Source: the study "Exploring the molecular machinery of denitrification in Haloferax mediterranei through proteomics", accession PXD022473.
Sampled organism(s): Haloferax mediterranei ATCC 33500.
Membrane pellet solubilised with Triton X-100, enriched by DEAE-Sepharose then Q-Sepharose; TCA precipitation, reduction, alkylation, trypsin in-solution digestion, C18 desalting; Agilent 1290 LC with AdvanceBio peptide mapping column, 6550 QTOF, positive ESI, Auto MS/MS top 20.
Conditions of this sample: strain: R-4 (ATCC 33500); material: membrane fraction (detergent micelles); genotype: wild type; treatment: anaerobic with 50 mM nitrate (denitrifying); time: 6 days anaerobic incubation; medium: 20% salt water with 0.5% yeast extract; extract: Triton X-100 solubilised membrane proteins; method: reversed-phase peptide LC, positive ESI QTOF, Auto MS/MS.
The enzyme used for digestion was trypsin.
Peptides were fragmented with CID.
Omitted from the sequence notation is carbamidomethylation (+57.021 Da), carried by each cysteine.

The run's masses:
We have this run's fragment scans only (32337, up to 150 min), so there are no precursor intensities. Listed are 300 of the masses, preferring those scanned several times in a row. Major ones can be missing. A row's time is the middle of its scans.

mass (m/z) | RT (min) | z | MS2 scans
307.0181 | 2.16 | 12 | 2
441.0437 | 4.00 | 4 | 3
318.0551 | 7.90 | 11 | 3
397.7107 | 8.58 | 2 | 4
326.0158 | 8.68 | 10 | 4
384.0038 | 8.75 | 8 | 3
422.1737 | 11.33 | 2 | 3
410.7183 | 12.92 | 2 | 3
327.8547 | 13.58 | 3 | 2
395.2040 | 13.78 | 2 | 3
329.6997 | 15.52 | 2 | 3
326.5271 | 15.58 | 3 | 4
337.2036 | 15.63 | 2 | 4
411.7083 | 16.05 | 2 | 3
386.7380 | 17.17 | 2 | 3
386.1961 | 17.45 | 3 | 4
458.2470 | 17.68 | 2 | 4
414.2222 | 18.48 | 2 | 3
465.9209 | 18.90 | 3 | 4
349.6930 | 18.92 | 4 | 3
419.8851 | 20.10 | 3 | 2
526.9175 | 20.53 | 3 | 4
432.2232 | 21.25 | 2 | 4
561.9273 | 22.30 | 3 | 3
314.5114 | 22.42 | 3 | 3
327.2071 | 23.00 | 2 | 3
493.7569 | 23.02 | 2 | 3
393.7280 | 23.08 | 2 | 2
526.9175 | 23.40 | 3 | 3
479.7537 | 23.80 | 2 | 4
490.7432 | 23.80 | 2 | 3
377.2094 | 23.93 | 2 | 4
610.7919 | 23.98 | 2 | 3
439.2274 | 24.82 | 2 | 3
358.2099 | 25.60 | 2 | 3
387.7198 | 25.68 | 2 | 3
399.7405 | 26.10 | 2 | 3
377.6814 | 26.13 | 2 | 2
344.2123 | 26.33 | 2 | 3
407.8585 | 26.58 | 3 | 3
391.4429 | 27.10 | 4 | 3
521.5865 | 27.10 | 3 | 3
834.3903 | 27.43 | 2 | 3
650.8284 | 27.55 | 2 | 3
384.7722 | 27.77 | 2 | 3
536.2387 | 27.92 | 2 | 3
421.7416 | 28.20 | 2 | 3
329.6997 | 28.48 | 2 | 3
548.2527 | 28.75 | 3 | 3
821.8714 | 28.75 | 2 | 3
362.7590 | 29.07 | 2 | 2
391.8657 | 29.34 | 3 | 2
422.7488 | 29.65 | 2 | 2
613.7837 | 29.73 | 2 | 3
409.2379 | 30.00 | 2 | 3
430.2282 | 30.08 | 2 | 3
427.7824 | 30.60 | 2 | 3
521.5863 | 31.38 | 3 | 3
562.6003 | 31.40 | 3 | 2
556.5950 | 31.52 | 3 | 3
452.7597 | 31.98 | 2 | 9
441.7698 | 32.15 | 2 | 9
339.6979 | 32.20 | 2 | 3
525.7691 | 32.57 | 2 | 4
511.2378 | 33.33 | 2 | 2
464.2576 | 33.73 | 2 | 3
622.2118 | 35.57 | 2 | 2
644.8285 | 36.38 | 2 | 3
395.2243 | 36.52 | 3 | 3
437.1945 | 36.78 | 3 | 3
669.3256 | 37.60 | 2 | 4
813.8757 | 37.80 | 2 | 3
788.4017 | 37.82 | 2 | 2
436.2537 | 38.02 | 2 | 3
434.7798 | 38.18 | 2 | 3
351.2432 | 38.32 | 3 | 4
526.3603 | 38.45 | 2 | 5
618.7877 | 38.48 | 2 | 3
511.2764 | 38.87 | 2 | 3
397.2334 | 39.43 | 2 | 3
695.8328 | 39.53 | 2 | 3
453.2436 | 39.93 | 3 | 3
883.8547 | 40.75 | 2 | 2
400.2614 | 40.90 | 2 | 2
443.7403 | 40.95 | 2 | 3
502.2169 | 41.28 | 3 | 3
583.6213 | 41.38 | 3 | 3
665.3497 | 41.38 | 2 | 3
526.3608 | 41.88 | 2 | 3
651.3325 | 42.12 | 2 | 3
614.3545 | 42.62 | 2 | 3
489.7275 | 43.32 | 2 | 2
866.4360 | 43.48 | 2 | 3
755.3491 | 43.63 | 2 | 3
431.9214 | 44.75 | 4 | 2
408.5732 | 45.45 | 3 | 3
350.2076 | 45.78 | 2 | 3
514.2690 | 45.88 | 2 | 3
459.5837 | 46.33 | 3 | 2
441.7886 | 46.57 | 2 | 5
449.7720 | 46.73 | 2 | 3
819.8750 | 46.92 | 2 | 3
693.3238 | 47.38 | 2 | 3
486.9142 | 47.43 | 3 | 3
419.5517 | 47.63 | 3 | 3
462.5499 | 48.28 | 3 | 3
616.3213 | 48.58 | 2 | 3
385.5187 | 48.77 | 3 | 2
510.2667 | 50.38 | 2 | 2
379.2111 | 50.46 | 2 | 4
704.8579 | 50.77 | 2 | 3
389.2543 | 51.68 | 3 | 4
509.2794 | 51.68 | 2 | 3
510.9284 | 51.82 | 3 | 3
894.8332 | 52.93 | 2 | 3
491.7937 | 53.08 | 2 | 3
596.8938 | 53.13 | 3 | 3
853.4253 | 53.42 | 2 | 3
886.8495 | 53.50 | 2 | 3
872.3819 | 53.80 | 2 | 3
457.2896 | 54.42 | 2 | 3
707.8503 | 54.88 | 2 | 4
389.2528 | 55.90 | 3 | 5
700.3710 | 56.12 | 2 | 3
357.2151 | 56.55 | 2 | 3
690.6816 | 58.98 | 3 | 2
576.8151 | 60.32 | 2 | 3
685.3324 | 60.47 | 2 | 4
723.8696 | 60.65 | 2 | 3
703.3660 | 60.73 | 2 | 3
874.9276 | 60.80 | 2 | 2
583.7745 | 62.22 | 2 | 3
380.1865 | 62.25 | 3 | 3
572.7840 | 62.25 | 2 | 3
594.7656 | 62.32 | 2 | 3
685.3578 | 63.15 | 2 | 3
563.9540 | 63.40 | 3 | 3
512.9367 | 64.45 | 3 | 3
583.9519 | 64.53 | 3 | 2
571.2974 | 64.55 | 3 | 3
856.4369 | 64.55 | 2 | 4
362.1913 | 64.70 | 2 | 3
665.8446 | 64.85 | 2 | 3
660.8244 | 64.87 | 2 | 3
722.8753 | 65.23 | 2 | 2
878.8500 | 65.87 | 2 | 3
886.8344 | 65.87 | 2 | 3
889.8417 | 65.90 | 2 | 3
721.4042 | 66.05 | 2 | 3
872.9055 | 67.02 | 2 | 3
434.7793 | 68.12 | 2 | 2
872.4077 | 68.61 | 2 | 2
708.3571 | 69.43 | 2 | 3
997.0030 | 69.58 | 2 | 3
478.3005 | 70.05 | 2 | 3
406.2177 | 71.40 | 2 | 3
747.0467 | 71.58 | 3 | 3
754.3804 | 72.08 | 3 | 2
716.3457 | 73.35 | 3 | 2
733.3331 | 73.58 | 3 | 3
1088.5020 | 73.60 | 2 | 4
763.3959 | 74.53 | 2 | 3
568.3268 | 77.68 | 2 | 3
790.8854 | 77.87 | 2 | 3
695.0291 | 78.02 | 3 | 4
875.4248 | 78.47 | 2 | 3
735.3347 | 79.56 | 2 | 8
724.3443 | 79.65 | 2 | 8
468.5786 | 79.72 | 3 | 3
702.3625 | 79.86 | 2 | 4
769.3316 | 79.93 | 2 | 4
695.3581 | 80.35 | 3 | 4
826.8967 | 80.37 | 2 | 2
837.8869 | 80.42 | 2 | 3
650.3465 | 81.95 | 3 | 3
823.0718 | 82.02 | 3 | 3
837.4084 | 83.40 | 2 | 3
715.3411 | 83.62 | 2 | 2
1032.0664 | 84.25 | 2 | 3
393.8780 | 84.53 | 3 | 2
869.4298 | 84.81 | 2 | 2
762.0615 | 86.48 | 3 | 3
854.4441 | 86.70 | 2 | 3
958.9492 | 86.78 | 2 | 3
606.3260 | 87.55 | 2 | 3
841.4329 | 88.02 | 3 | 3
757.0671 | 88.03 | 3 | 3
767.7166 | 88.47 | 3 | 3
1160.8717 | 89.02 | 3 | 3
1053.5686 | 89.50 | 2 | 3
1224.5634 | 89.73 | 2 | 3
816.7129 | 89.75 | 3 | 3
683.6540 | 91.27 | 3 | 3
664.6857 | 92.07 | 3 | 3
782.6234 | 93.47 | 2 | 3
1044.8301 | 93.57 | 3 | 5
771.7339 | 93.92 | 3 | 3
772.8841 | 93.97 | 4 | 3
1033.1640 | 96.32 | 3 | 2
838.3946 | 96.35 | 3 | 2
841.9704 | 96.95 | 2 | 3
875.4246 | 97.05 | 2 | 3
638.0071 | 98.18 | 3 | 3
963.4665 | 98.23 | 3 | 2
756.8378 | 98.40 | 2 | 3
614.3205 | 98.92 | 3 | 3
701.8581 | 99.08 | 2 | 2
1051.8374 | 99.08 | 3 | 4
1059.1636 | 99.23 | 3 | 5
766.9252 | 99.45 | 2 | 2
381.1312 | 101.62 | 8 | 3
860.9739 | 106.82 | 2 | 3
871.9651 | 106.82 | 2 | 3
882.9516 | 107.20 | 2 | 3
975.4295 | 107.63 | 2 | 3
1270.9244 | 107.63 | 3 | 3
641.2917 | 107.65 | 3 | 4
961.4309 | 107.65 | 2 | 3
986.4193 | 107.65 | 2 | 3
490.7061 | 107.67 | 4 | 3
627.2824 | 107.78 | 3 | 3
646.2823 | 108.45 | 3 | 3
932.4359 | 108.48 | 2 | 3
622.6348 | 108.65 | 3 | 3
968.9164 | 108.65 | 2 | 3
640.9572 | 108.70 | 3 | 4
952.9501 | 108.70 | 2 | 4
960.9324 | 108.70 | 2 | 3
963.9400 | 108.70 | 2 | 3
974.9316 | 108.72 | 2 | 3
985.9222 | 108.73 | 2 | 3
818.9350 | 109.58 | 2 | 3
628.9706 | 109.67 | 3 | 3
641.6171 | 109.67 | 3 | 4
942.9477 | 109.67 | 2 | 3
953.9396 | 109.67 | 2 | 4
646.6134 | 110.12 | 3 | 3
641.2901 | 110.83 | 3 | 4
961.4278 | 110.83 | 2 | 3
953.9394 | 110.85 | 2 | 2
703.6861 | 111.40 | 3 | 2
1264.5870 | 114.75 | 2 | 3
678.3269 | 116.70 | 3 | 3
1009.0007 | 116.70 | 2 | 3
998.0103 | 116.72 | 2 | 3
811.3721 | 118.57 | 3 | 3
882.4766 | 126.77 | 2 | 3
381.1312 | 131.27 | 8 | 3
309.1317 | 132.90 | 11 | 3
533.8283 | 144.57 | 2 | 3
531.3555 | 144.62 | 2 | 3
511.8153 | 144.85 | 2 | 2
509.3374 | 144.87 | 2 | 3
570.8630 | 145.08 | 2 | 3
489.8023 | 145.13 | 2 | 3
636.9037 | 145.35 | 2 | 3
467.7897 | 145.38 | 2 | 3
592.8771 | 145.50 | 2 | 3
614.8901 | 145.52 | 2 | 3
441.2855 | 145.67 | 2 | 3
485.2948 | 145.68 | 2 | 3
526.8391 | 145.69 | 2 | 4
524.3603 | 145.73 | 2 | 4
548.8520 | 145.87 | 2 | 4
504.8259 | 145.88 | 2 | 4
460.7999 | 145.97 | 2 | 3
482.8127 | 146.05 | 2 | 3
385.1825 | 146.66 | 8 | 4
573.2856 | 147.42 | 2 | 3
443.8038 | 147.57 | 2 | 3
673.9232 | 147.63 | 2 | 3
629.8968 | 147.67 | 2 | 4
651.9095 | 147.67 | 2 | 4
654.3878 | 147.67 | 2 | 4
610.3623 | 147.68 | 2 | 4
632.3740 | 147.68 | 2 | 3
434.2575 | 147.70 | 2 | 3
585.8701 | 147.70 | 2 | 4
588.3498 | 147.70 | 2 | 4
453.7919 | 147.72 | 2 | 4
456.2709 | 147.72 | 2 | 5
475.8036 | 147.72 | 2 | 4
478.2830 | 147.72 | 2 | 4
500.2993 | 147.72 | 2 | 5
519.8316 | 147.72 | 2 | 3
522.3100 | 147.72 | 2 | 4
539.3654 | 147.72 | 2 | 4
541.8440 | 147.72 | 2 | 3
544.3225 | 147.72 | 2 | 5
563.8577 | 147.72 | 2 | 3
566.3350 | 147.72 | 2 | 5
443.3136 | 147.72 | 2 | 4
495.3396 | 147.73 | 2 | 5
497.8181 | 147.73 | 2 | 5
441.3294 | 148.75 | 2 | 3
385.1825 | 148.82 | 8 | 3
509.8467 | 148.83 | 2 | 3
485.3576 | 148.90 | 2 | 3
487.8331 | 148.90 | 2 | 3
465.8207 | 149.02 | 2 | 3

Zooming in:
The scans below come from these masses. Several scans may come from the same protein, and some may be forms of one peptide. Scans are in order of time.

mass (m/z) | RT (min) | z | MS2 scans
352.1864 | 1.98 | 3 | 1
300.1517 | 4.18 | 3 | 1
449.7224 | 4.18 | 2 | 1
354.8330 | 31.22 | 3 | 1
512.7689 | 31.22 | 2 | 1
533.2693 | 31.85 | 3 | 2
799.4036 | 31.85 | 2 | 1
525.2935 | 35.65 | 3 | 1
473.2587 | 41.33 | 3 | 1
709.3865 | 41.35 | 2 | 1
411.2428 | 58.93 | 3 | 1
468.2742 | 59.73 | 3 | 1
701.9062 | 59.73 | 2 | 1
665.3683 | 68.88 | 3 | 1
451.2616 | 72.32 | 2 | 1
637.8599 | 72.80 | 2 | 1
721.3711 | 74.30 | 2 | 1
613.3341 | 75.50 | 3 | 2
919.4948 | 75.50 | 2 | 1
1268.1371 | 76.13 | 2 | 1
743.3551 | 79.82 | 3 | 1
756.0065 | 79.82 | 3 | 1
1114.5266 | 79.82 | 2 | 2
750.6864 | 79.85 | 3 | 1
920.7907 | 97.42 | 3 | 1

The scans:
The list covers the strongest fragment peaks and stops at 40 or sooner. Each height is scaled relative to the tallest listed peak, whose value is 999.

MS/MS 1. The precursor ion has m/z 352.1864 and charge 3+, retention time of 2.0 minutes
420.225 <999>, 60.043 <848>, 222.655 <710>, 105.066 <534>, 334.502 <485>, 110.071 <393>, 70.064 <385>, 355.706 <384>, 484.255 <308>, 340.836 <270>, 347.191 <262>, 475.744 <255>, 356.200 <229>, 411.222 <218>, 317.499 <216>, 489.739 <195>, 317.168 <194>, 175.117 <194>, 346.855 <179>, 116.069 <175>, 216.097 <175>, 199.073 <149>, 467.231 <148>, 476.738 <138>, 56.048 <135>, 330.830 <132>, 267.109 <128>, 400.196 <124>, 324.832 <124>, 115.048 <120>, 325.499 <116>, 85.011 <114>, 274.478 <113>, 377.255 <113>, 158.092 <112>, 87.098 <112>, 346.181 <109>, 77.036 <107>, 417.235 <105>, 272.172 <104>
Peak identities: 60.043 (immonium S), 110.071 (immonium H), 158.092 (y1-NH3), 175.117 (y1), 199.073 (b2-NH3), 216.097 (b2), 222.655 (y3^2+), 267.109 (EH internal), 346.181 (parent-H2O^3+), 347.191 (y5-NH3^2+), 355.706 (y5^2+), 411.222 (y6-H2O^2+), 420.225 (y6^2+), 475.744 (y7-NH3^2+), 484.255 (y7^2+)
Peptide: SQEHEIRR (high)

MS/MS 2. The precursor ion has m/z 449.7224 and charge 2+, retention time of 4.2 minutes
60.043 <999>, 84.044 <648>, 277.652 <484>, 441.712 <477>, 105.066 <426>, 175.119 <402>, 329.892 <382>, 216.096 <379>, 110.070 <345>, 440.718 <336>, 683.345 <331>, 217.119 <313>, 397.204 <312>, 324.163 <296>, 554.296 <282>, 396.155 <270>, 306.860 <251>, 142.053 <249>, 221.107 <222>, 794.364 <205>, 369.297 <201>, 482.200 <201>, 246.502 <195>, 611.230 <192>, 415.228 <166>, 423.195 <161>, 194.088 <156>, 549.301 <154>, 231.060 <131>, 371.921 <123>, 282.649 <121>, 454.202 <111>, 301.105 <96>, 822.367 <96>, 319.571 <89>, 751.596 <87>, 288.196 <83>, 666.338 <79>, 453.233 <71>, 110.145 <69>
Against scan 1, the neutral mass is about 156.11 Da lighter. Shared peaks include scan 1's b2 and y1. Moved by the same mass, divided by the ion's charge: that scan's y5^2+ to 277.652 (y4^2+ here).
Peak identities: 60.043 (a1), 84.044 (immonium E-H2O), 110.070 (immonium H), 175.119 (y1), 216.096 (b2), 277.652 (y4^2+), 288.196 (y2), 397.204 (y6-H2O^2+), 440.718 (parent-H2O^2+), 454.202 (a4), 482.200 (b4), 554.296 (y4), 611.230 (b5), 683.345 (y5), 794.364 (y6-NH3)
Peptide: SQEHEIR (fairly high)

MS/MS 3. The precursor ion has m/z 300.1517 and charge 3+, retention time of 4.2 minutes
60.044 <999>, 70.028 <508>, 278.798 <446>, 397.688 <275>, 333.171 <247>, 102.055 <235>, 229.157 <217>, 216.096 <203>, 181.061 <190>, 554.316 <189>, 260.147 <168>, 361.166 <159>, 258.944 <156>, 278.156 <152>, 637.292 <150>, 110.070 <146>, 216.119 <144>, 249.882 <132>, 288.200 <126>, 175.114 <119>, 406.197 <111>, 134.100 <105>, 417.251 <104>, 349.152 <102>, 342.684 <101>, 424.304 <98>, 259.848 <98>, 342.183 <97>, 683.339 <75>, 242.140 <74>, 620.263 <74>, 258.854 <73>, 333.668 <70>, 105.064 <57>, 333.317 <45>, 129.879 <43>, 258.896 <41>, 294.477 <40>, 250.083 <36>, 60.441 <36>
Same neutral mass as scan 2, at another charge and at about the same time. Recurring here: scan 2's b2, y1, y2 and y5.
Peak identities: 60.044 (a1), 102.055 (immonium E), 110.070 (immonium H), 175.114 (y1), 216.096 (b2), 288.200 (y2), 294.477 (parent-NH3^3+), 333.171 (y5-H2O^2+), 333.668 (y5-NH3^2+), 397.688 (y6-NH3^2+), 406.197 (y6^2+), 417.251 (y3), 683.339 (y5)
Peptide: SQEHEIR (medium)

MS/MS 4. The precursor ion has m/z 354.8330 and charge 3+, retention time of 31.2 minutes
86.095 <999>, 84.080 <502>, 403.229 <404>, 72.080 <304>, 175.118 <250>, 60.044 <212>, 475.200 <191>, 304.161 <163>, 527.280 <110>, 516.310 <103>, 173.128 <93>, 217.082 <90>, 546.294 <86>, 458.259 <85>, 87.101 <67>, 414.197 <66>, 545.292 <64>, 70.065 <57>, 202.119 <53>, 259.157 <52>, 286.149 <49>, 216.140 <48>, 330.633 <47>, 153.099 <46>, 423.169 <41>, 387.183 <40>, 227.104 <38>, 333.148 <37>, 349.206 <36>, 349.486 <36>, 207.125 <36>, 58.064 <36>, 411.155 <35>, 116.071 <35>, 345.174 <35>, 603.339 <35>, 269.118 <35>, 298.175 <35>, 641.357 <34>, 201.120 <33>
Peak identities: nothing assigned
Peptide: unassigned

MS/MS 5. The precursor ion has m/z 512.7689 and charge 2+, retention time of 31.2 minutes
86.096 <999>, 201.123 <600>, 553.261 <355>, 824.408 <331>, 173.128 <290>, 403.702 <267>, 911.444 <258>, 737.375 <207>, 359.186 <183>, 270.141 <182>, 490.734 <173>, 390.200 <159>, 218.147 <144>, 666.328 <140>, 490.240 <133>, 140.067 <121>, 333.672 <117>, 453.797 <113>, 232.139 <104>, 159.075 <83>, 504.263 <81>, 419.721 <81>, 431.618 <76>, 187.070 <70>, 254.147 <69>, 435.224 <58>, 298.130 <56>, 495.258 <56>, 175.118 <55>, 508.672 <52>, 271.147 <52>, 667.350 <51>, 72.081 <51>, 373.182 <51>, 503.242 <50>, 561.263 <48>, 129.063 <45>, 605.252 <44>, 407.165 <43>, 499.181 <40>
Peak identities: 86.096 (immonium L/I), 159.075 (SA internal), 173.128 (a2), 187.070 (DA internal), 201.123 (b2), 218.147 (y2), 270.141 (b3-H2O), 333.672 (y6^2+), 359.186 (b4), 390.200 (y4), 403.702 (y8-H2O^2+), 504.263 (parent-NH3^2+), 553.261 (y5), 666.328 (y6), 737.375 (y7), 824.408 (y8), 911.444 (y9)
Peptide: LSSAIYGDAK (high)

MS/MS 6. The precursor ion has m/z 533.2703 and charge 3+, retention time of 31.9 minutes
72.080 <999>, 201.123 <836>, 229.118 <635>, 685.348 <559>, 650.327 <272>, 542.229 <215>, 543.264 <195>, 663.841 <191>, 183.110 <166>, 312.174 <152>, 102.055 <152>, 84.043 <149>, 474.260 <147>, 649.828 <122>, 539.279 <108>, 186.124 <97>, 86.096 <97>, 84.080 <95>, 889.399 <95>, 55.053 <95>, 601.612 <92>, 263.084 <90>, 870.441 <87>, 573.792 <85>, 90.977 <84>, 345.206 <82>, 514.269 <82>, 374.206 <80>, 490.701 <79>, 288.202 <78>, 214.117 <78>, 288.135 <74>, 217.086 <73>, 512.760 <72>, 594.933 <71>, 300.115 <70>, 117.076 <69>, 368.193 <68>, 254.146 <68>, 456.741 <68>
Peak identities: nothing assigned
Peptide: none found

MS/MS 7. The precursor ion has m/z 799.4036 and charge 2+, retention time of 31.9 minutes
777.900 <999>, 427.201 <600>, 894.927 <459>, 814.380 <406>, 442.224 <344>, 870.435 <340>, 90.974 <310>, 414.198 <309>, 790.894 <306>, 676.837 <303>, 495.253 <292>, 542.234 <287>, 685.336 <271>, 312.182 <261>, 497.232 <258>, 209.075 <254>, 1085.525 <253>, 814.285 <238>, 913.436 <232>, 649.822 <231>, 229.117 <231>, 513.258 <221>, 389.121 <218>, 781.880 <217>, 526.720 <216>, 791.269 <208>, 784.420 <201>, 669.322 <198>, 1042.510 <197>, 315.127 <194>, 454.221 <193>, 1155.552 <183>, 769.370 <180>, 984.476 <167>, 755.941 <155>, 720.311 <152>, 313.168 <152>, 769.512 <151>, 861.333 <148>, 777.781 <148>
Peak identities: 229.117 (b2), 312.182 (y2), 315.127 (EAN internal), 414.198 (b4), 427.201 (y3), 495.253 (b5-H2O), 513.258 (b5), 542.234 (y4), 649.822 (y11^2+), 676.837 (y12-NH3^2+), 685.336 (y12^2+), 784.420 (b8), 790.894 (parent-NH3^2+), 814.380 (y6), 913.436 (y7), 984.476 (y8), 1085.525 (y9)
Peptide: VEANVTAVTK[+43.0058]DDHR (fairly high)

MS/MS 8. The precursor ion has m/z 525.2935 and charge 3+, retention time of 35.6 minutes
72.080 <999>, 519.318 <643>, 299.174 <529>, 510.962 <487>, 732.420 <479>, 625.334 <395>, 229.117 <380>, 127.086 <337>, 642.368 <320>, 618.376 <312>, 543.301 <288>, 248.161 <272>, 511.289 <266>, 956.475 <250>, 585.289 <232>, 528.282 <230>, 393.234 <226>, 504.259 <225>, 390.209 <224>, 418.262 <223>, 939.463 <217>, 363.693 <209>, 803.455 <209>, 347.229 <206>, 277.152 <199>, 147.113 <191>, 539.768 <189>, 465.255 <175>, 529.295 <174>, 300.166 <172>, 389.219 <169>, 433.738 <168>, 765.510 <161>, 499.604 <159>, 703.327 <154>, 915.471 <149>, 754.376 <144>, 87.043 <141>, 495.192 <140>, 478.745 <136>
Peak identities: 72.080 (immonium V), 147.113 (y1), 229.117 (VE internal), 248.161 (y2), 347.229 (y3), 393.234 (y8-H2O^2+), 418.262 (y4), 478.745 (b9^2+), 519.318 (y5), 528.282 (b10^2+), 543.301 (b5), 618.376 (y6), 625.334 (b6-NH3), 642.368 (b6), 732.420 (y7), 754.376 (b7-NH3), 803.455 (y8), 915.471 (y9-NH3), 939.463 (b9-NH3), 956.475 (b9)
Peptide: RGASK[+43.0058]VEANVTAVTK (fairly high)

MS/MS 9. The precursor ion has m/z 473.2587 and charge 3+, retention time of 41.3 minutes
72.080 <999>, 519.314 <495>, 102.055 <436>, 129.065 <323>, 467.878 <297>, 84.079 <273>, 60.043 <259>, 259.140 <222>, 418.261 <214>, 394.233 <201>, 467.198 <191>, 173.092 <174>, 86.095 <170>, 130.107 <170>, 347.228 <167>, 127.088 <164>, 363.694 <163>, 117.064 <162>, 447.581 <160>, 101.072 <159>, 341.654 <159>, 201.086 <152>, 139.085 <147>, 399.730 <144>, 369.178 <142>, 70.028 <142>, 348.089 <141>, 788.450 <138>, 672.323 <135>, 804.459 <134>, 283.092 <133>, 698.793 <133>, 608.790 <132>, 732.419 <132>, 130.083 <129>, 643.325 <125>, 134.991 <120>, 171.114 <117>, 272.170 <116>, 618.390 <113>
Peak identities: 60.043 (immonium S), 72.080 (immonium V), 84.079 (immonium K-NH3), 101.072 (a2), 102.055 (immonium E), 129.065 (b2), 347.228 (y3), 418.261 (y4), 519.314 (y5), 618.390 (y6), 732.419 (y7)
Peptide: GASK[+43.0058]VEANVTAVTK (very low)

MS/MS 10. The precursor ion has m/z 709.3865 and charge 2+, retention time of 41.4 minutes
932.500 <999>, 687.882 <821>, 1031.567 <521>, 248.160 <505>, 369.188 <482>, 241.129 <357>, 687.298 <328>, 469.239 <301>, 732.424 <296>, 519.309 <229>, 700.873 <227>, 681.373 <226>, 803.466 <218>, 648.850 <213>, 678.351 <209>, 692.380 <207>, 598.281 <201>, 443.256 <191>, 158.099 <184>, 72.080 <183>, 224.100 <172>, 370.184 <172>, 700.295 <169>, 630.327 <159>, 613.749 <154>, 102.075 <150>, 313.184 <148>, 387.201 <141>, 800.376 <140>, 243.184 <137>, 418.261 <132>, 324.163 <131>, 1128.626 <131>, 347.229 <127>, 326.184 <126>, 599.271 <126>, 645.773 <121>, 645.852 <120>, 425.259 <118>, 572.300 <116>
Against scan 8, this peptide measures about 156.10 Da lighter. The peaks in common include that scan's y2, y3, y4, y5, y7 and y8. Shifted by that mass: scan 8's b5 to 387.201 (b4 here), b9 to 800.376 (b8 here).
Peak identities: 72.080 (immonium V), 248.160 (y2), 347.229 (y3), 369.188 (b4-H2O), 387.201 (b4), 418.261 (y4), 469.239 (b5-NH3), 519.309 (y5), 598.281 (b6-NH3), 700.873 (parent-NH3^2+), 732.424 (y7), 800.376 (b8), 803.466 (y8), 932.500 (y9), 1031.567 (y10)
Peptide: GASK[+43.0058]VEANVTAVTK (fairly high)

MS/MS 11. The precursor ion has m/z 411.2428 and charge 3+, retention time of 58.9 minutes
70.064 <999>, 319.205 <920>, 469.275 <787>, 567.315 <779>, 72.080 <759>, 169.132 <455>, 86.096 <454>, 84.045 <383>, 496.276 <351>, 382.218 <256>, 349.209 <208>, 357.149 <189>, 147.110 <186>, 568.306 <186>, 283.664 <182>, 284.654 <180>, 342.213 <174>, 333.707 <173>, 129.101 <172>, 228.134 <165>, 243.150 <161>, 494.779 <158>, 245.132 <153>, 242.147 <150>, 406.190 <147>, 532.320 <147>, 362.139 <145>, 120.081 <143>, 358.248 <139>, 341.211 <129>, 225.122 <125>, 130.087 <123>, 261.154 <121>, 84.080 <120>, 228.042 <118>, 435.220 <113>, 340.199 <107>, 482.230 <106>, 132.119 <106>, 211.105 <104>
Peak identities: 70.064 (immonium P), 72.080 (immonium V), 84.045 (immonium Q-NH3), 84.080 (immonium K-NH3), 86.096 (immonium L/I), 120.081 (immonium F), 129.101 (y1-H2O), 130.087 (y1-NH3), 211.105 (b2-NH3), 228.134 (b2), 349.209 (y3), 382.218 (y7^2+), 469.275 (b4), 496.276 (y4), 567.315 (y5)
Peptide: VQLQPVAFTTK (fairly high)

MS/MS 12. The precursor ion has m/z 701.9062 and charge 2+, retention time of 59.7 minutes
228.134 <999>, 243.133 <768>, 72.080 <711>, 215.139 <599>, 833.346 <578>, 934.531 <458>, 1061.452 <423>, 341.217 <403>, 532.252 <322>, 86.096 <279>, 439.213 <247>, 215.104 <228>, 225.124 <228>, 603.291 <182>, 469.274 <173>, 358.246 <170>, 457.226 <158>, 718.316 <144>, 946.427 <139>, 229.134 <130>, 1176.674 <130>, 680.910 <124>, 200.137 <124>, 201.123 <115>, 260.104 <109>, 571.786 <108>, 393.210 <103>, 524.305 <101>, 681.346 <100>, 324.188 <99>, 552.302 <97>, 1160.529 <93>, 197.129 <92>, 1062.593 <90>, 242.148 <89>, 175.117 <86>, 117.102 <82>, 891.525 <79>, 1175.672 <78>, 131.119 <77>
Peak identities: 72.080 (immonium V), 86.096 (immonium L/I), 200.137 (a2), 228.134 (b2), 324.188 (b3-NH3), 341.217 (b3), 469.274 (b4), 934.531 (y8), 1062.593 (y9), 1175.672 (y10)
Peptide: VQLQPVAFTTK[+43.0058]K (very low); or VQLQPVAFTTKK[+43.0058] (very low)

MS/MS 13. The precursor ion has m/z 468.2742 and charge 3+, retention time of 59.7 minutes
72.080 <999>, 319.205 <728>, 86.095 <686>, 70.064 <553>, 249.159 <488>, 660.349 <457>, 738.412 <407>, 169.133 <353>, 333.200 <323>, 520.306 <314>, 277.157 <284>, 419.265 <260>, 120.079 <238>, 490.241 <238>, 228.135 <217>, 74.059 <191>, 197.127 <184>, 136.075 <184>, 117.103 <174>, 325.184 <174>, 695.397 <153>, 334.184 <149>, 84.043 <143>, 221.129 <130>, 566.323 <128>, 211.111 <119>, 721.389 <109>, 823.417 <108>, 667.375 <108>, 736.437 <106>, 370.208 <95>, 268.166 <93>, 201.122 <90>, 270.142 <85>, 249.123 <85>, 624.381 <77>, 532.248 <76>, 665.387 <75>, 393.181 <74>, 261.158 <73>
Against scan 11, the neutral mass is about 171.09 Da heavier. The peaks in common include that scan's b2. Moved by the same mass: scan 11's y3 to 520.306 (y4 here), y4 to 667.375 (y5 here), y5 to 738.412 (y6 here).
Peak identities: 70.064 (immonium P), 72.080 (immonium V), 74.059 (immonium T), 84.043 (immonium Q-NH3), 86.095 (immonium L/I), 120.079 (immonium F), 169.133 (PV-CO internal), 197.127 (PV internal), 211.111 (b2-NH3), 221.129 (FT-CO internal), 228.135 (b2), 249.123 (FT internal), 268.166 (PVA internal), 325.184 (y5-H2O^2+), 370.208 (QLQ internal), 419.265 (y3), 520.306 (y4), 566.323 (b5), 665.387 (b6), 667.375 (y5), 721.389 (y6-NH3), 736.437 (b7), 738.412 (y6)
Peptide: VQLQPVAFTTKK[+43.0058] (low); or VQLQPVAFTTK[+43.0058]K (very low)

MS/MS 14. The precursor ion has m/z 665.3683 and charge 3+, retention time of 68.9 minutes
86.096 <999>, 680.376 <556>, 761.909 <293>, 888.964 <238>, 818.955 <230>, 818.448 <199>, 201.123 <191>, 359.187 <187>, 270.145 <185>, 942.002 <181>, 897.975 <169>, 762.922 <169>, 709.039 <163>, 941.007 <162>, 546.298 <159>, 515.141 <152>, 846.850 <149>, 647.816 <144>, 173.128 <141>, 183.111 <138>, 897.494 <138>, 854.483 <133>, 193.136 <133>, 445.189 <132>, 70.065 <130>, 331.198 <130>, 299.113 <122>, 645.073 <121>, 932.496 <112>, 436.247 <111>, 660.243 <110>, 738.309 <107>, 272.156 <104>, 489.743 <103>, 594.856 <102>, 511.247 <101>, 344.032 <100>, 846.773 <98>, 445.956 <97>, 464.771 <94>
Peak identities: 70.065 (immonium P), 86.096 (immonium L/I), 173.128 (a2), 183.111 (b2-H2O), 201.123 (b2), 270.145 (b3-H2O), 331.198 (a4), 359.187 (b4), 464.771 (y7-NH3^2+), 680.376 (y11^2+), 761.909 (y12^2+), 818.448 (y13^2+), 818.955 (y13^2+ isotope), 888.964 (y15-NH3^2+), 897.494 (y15^2+), 932.496 (y16-NH3^2+), 941.007 (y16^2+)
Peptide: LSSAIYGDAK[+43.0058]QIYPLRR (very low)

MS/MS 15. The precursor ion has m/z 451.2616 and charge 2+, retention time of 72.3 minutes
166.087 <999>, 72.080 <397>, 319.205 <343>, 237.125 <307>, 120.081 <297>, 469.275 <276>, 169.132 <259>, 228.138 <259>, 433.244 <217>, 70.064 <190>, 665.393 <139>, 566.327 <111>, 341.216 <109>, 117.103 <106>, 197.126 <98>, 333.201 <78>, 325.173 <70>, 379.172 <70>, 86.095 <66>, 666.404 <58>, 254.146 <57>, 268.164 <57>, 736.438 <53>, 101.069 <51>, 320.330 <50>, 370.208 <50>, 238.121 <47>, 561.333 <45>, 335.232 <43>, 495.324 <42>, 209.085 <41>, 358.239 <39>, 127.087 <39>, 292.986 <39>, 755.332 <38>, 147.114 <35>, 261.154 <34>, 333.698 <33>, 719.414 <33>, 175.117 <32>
Peak identities: 70.064 (immonium P), 72.080 (immonium V), 86.095 (immonium L/I), 120.081 (immonium F), 166.087 (y1), 228.138 (b2), 237.125 (y2), 268.164 (PVA internal), 341.216 (b3), 370.208 (QLQ internal), 433.244 (y4), 469.275 (b4), 566.327 (b5), 665.393 (b6), 719.414 (b7-NH3), 736.438 (b7)
Peptide: VQLQPVAF (high)

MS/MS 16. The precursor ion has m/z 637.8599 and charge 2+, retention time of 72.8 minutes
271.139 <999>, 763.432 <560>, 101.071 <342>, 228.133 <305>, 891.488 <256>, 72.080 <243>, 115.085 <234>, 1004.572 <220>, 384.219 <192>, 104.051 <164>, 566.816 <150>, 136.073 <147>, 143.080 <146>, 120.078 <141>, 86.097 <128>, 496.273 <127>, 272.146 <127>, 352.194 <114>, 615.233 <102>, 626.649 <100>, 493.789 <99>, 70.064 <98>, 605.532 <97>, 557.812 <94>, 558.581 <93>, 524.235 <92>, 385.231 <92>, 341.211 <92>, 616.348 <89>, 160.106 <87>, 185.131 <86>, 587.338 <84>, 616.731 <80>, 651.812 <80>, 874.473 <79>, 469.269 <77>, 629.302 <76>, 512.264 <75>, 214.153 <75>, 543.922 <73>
Peak identities: 70.064 (immonium P), 72.080 (immonium V), 86.097 (immonium L/I), 101.071 (immonium Q), 115.085 (a1), 120.078 (immonium F), 143.080 (b1), 271.139 (b2), 384.219 (b3), 493.789 (y9-H2O^2+), 496.273 (y4), 557.812 (y10-H2O^2+), 566.816 (y10^2+), 763.432 (y7), 874.473 (y8-NH3), 891.488 (y8), 1004.572 (y9)
Peptide: [+43.0058]-VQLQPVAFTTK (fairly high)

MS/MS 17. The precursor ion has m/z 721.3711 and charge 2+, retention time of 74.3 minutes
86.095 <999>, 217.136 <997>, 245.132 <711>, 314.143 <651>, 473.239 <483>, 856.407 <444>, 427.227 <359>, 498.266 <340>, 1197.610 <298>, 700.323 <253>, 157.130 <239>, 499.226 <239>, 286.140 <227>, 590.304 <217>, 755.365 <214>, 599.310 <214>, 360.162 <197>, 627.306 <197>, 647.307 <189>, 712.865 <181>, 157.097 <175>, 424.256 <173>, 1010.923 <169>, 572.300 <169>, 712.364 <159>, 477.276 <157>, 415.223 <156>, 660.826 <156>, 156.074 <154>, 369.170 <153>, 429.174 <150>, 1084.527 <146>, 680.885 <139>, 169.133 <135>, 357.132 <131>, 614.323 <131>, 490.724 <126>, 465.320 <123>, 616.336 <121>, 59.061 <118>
Peak identities: 86.095 (immonium L/I), 156.074 (y1), 217.136 (a2), 245.132 (b2), 314.143 (y3), 427.227 (y4), 473.239 (b4), 498.266 (y5), 590.304 (y11-H2O^2+), 599.310 (y11^2+), 627.306 (y6), 712.364 (parent-H2O^2+), 712.865 (parent-NH3^2+), 755.365 (y7), 856.407 (y8), 1084.527 (y10), 1197.610 (y11)
Peptide: IMIDLTQEAITGH (high)

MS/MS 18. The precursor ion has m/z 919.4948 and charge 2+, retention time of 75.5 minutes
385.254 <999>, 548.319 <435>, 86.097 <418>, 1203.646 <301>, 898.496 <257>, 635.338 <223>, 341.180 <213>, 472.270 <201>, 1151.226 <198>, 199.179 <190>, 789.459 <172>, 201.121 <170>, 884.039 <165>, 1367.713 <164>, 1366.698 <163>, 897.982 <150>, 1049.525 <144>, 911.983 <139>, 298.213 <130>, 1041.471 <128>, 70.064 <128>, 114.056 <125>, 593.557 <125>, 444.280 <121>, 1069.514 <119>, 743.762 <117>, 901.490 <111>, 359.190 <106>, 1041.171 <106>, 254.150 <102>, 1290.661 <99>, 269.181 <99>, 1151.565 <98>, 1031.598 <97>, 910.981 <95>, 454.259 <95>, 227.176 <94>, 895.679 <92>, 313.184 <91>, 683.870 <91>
Against scan 5, the neutral mass is about 813.45 Da heavier. The peaks in common include scan 5's b2 and b4. Moved by the same mass: scan 5's y2 to 1031.598 (y8 here), y4 to 1203.646 (y10 here), y5 to 1366.698 (y11 here).
Peak identities: 70.064 (immonium P), 86.097 (immonium L/I), 201.121 (b2), 341.180 (b4-H2O), 359.190 (b4), 385.254 (y3), 444.280 (a5), 454.259 (b5-H2O), 472.270 (b5), 548.319 (y4), 635.338 (b6), 683.870 (y11^2+), 789.459 (y6), 910.981 (parent-NH3^2+), 1031.598 (y8), 1049.525 (b10), 1203.646 (y10), 1290.661 (b12), 1366.698 (y11), 1367.713 (y11 isotope)
Peptide: LSSAIYGDAK[+43.0058]QIYPLR (fairly high)

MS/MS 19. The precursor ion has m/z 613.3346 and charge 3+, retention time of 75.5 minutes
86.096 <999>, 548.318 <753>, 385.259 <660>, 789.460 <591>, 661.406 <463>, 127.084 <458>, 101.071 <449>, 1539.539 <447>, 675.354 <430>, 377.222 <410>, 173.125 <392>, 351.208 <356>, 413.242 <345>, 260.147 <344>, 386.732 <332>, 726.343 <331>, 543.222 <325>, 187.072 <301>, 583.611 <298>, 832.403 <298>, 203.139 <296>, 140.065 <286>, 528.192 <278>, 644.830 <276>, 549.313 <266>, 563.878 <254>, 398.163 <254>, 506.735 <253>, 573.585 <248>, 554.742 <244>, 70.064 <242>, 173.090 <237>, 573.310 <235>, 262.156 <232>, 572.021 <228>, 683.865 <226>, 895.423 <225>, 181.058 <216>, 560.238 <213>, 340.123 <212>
Peak identities: 70.064 (immonium P), 86.096 (immonium L/I), 101.071 (immonium Q), 385.259 (y3), 548.318 (y4), 661.406 (y5), 675.354 (y11-NH3^2+), 683.865 (y11^2+), 789.460 (y6)
Peptide: LSSAIYGDAK[+43.0058]QIYPLR (low)

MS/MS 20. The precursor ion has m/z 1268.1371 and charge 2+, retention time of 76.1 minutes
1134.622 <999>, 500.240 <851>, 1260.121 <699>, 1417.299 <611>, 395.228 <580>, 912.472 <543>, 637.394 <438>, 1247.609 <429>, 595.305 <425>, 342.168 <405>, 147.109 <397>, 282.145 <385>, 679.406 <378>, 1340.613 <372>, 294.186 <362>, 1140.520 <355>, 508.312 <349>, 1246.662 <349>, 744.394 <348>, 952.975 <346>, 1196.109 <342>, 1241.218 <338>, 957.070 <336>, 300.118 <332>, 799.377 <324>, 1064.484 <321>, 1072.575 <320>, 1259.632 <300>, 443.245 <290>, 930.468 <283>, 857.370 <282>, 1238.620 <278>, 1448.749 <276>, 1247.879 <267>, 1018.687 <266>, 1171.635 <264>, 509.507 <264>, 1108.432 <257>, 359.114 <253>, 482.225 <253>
Peak identities: 395.228 (y3), 500.240 (b5-H2O), 508.312 (y4), 679.406 (y5), 799.377 (b8-H2O), 912.472 (b9-H2O), 930.468 (b9), 952.975 (y17^2+), 1134.622 (y10), 1259.632 (parent-NH3^2+)
Peptide: TVESTLGELNNDQGANNVK[+43.0058]LTFK (low)

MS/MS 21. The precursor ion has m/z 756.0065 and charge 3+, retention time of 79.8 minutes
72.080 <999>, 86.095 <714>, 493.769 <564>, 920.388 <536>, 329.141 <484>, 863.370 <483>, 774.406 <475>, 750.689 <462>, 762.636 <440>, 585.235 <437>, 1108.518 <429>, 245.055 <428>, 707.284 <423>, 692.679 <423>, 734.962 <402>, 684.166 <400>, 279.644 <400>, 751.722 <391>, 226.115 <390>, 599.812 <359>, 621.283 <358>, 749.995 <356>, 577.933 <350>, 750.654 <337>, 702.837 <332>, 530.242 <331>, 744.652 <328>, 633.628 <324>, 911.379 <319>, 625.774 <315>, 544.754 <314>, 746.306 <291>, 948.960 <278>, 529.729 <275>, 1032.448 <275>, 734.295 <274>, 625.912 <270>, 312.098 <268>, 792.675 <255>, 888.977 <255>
Peak identities: nothing assigned
Peptide: no confident match

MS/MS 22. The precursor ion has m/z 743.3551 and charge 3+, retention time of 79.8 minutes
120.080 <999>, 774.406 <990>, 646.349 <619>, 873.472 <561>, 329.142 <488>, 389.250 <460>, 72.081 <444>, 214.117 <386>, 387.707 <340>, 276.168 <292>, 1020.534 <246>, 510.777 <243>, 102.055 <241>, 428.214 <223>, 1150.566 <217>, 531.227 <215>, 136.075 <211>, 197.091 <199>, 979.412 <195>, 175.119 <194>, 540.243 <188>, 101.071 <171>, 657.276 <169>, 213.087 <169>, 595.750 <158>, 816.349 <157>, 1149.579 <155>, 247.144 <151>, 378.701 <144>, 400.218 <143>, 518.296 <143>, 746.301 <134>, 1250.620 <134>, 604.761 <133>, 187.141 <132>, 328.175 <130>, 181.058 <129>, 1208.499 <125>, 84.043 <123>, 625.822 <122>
Peak identities: 72.081 (immonium V), 84.043 (immonium E-H2O), 101.071 (immonium Q), 102.055 (immonium E), 120.080 (immonium F), 136.075 (immonium Y), 175.119 (y1), 197.091 (b2-NH3), 214.117 (b2), 247.144 (FV internal), 276.168 (y2), 329.142 (b3), 378.701 (y6-H2O^2+), 387.707 (y6^2+), 389.250 (y3), 400.218 (a4), 428.214 (b4), 510.777 (y8^2+), 518.296 (y4), 625.822 (y10^2+), 646.349 (y5), 657.276 (b7), 774.406 (y6), 873.472 (y7), 1020.534 (y8), 1149.579 (y9), 1208.499 (b12), 1250.620 (y10)
Peptide: VNDVGGDSAYTEFVQQELTR (high)

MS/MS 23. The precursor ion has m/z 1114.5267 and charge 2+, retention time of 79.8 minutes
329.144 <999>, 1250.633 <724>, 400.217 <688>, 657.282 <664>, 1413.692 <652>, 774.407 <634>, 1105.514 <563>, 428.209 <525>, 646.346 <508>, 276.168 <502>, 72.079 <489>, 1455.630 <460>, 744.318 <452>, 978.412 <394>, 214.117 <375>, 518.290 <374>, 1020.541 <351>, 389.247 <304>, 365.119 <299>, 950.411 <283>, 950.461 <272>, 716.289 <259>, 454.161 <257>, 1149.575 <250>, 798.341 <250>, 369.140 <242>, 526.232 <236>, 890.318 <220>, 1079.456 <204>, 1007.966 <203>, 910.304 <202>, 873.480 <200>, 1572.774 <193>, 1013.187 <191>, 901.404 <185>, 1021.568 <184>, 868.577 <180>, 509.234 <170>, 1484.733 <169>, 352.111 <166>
Same neutral mass as scan 22, in a different charge state and at about the same time. Recurring here: scan 22's y3, y4, y5, y6, y7, y8, y9 and y10.
Peak identities: 72.079 (immonium V), 214.117 (b2), 276.168 (y2), 329.144 (b3), 389.247 (y3), 400.217 (a4), 428.209 (b4), 518.290 (y4), 646.346 (y5), 657.282 (b7), 744.318 (b8), 774.407 (y6), 873.480 (y7), 950.411 (a10), 950.461 (y17^2+), 978.412 (b10), 1007.966 (y18^2+), 1020.541 (y8), 1079.456 (b11), 1105.514 (parent-H2O^2+), 1149.575 (y9), 1250.633 (y10), 1413.692 (y11), 1484.733 (y12)
Peptide: VNDVGGDSAYTEFVQQELTR (high)

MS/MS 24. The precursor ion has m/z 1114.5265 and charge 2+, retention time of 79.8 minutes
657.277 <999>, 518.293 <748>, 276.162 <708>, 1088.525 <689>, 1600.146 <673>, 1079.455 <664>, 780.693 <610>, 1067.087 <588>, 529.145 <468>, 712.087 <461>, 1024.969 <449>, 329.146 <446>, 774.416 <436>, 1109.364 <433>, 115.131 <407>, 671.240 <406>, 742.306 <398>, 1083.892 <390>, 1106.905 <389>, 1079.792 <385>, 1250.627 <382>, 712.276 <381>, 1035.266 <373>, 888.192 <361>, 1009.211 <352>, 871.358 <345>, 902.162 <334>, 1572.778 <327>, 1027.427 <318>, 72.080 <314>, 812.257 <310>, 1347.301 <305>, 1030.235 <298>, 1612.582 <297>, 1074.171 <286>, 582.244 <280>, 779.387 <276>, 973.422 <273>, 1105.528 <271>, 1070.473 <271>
The same precursor as scan 23 and at about the same time. The peaks in common include scan 23's b3, b7, b11, y2, y4, y6 and y10.
Peak identities: 72.080 (immonium V), 276.162 (y2), 329.146 (b3), 518.293 (y4), 657.277 (b7), 774.416 (y6), 1079.455 (b11), 1105.528 (parent-H2O^2+), 1250.627 (y10)
Peptide: VNDVGGDSAYTEFVQQELTR (fairly high)

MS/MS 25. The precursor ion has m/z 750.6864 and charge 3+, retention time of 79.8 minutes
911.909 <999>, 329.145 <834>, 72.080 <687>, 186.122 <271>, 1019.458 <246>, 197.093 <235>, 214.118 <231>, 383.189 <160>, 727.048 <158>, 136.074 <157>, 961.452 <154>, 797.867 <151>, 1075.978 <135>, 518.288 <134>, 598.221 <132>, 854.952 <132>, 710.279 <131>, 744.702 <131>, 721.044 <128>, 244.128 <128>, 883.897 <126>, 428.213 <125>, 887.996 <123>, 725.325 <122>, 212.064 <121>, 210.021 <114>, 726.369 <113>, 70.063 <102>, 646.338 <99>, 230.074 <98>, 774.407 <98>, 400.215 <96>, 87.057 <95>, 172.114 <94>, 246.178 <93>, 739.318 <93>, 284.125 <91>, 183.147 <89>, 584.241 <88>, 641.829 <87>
Peak identities: 72.080 (immonium V), 136.074 (immonium Y), 186.122 (a2), 197.093 (b2-NH3), 214.118 (b2), 230.074 (ND internal), 329.145 (b3), 400.215 (a4), 428.213 (b4), 518.288 (y4), 774.407 (y6), 911.909 (y16^2+), 961.452 (y17^2+), 1075.978 (y19^2+)
Peptide: VNDVGGDSAYTEFVQQELTR and a sodium ion in place of a proton (+21.982 Da), position not fixed by the fragments (low)

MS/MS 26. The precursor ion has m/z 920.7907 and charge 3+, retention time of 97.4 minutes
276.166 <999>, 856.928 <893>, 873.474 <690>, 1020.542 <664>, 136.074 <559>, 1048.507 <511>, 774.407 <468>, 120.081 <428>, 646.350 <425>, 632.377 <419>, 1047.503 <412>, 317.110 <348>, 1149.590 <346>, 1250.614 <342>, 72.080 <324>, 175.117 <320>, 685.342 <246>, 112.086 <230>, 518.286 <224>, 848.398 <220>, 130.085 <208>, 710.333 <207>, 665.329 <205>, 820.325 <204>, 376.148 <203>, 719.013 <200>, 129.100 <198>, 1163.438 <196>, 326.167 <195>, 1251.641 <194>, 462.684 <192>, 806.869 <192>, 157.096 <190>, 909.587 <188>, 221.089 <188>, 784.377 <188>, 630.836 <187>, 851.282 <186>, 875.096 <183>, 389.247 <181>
Against scan 22, this peptide measures about 532.31 Da heavier. Recurring here: scan 22's y3, y4, y5, y6, y7, y8, y9 and y10.
Peak identities: 72.080 (immonium V), 112.086 (immonium R-NH3), 120.081 (immonium F), 129.100 (a1), 136.074 (immonium Y), 157.096 (b1), 175.117 (y1), 276.166 (y2), 317.110 (GGDS internal), 389.247 (y3), 518.286 (y4), 632.377 (b5), 646.350 (y5), 665.329 (b13-H2O^2+), 774.407 (y6), 873.474 (y7), 1020.542 (y8), 1149.590 (y9), 1250.614 (y10)
Peptide: [+43.0058]-LTFKVNDVGGDSAYTEFVQQELTR (low); or LTFK[+43.0058]VNDVGGDSAYTEFVQQELTR (very low)

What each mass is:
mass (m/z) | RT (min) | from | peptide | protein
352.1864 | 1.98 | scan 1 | SQEHEIRR | rps3AR
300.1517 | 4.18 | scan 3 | SQEHEIR (uncertain) | rps3AR, if the peptide is right
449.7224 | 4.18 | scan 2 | SQEHEIR | rps3AR
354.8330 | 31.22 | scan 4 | not assigned | -
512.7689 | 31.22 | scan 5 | LSSAIYGDAK | rps3AR
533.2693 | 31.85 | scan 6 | not assigned | -
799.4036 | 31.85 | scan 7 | VEANVTAVTK[+43.0058]DDHR | rps3AR
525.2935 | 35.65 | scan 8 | RGASK[+43.0058]VEANVTAVTK | rps3AR
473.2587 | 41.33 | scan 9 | GASK[+43.0058]VEANVTAVTK (only a guess) | rps3AR, if the peptide is right
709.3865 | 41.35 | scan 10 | GASK[+43.0058]VEANVTAVTK | rps3AR
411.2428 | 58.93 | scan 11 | VQLQPVAFTTK | rps3AR
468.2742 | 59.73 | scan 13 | VQLQPVAFTTKK[+43.0058] (site uncertain) | rps3AR
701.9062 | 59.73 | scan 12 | VQLQPVAFTTK[+43.0058]K (only a guess) | rps3AR, if the peptide is right
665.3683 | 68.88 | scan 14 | LSSAIYGDAK[+43.0058]QIYPLRR (only a guess) | rps3AR, if the peptide is right
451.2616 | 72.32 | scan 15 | VQLQPVAF | rps3AR
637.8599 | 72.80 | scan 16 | [+43.0058]-VQLQPVAFTTK | rps3AR
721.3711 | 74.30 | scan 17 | IMIDLTQEAITGH | rps3AR
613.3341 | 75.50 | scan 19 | LSSAIYGDAK[+43.0058]QIYPLR (only a guess) | rps3AR, if the peptide is right
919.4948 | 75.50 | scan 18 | LSSAIYGDAK[+43.0058]QIYPLR | rps3AR
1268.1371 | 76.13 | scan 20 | TVESTLGELNNDQGANNVK[+43.0058]LTFK (only a guess) | rps3AR, if the peptide is right
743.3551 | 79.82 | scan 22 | VNDVGGDSAYTEFVQQELTR | rps3AR
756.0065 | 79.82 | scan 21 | not assigned | -
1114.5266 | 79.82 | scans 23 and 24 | VNDVGGDSAYTEFVQQELTR | rps3AR
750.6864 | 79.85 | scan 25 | VNDVGGDSAYTEFVQQELTR with a sodium ion in place of a proton (+21.982 Da) (unlocalised) (only a guess) | rps3AR, if the peptide is right
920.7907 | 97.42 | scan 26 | [+43.0058]-LTFKVNDVGGDSAYTEFVQQELTR (site uncertain) | rps3AR

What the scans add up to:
- Scans 1, 2, 5, 7, 8, 10, 11, 13, 15, 16, 17, 18, 22, 23, 24 and 26: 13 peptides of Small ribosomal subunit protein eS1 (rps3AR, I3R3R3). These scans cover residues 63-86, 95-125, 129-149 and 163-178 of its 218 residues. Scans 3, 9, 12, 14, 19, 20 and 25 may belong here too.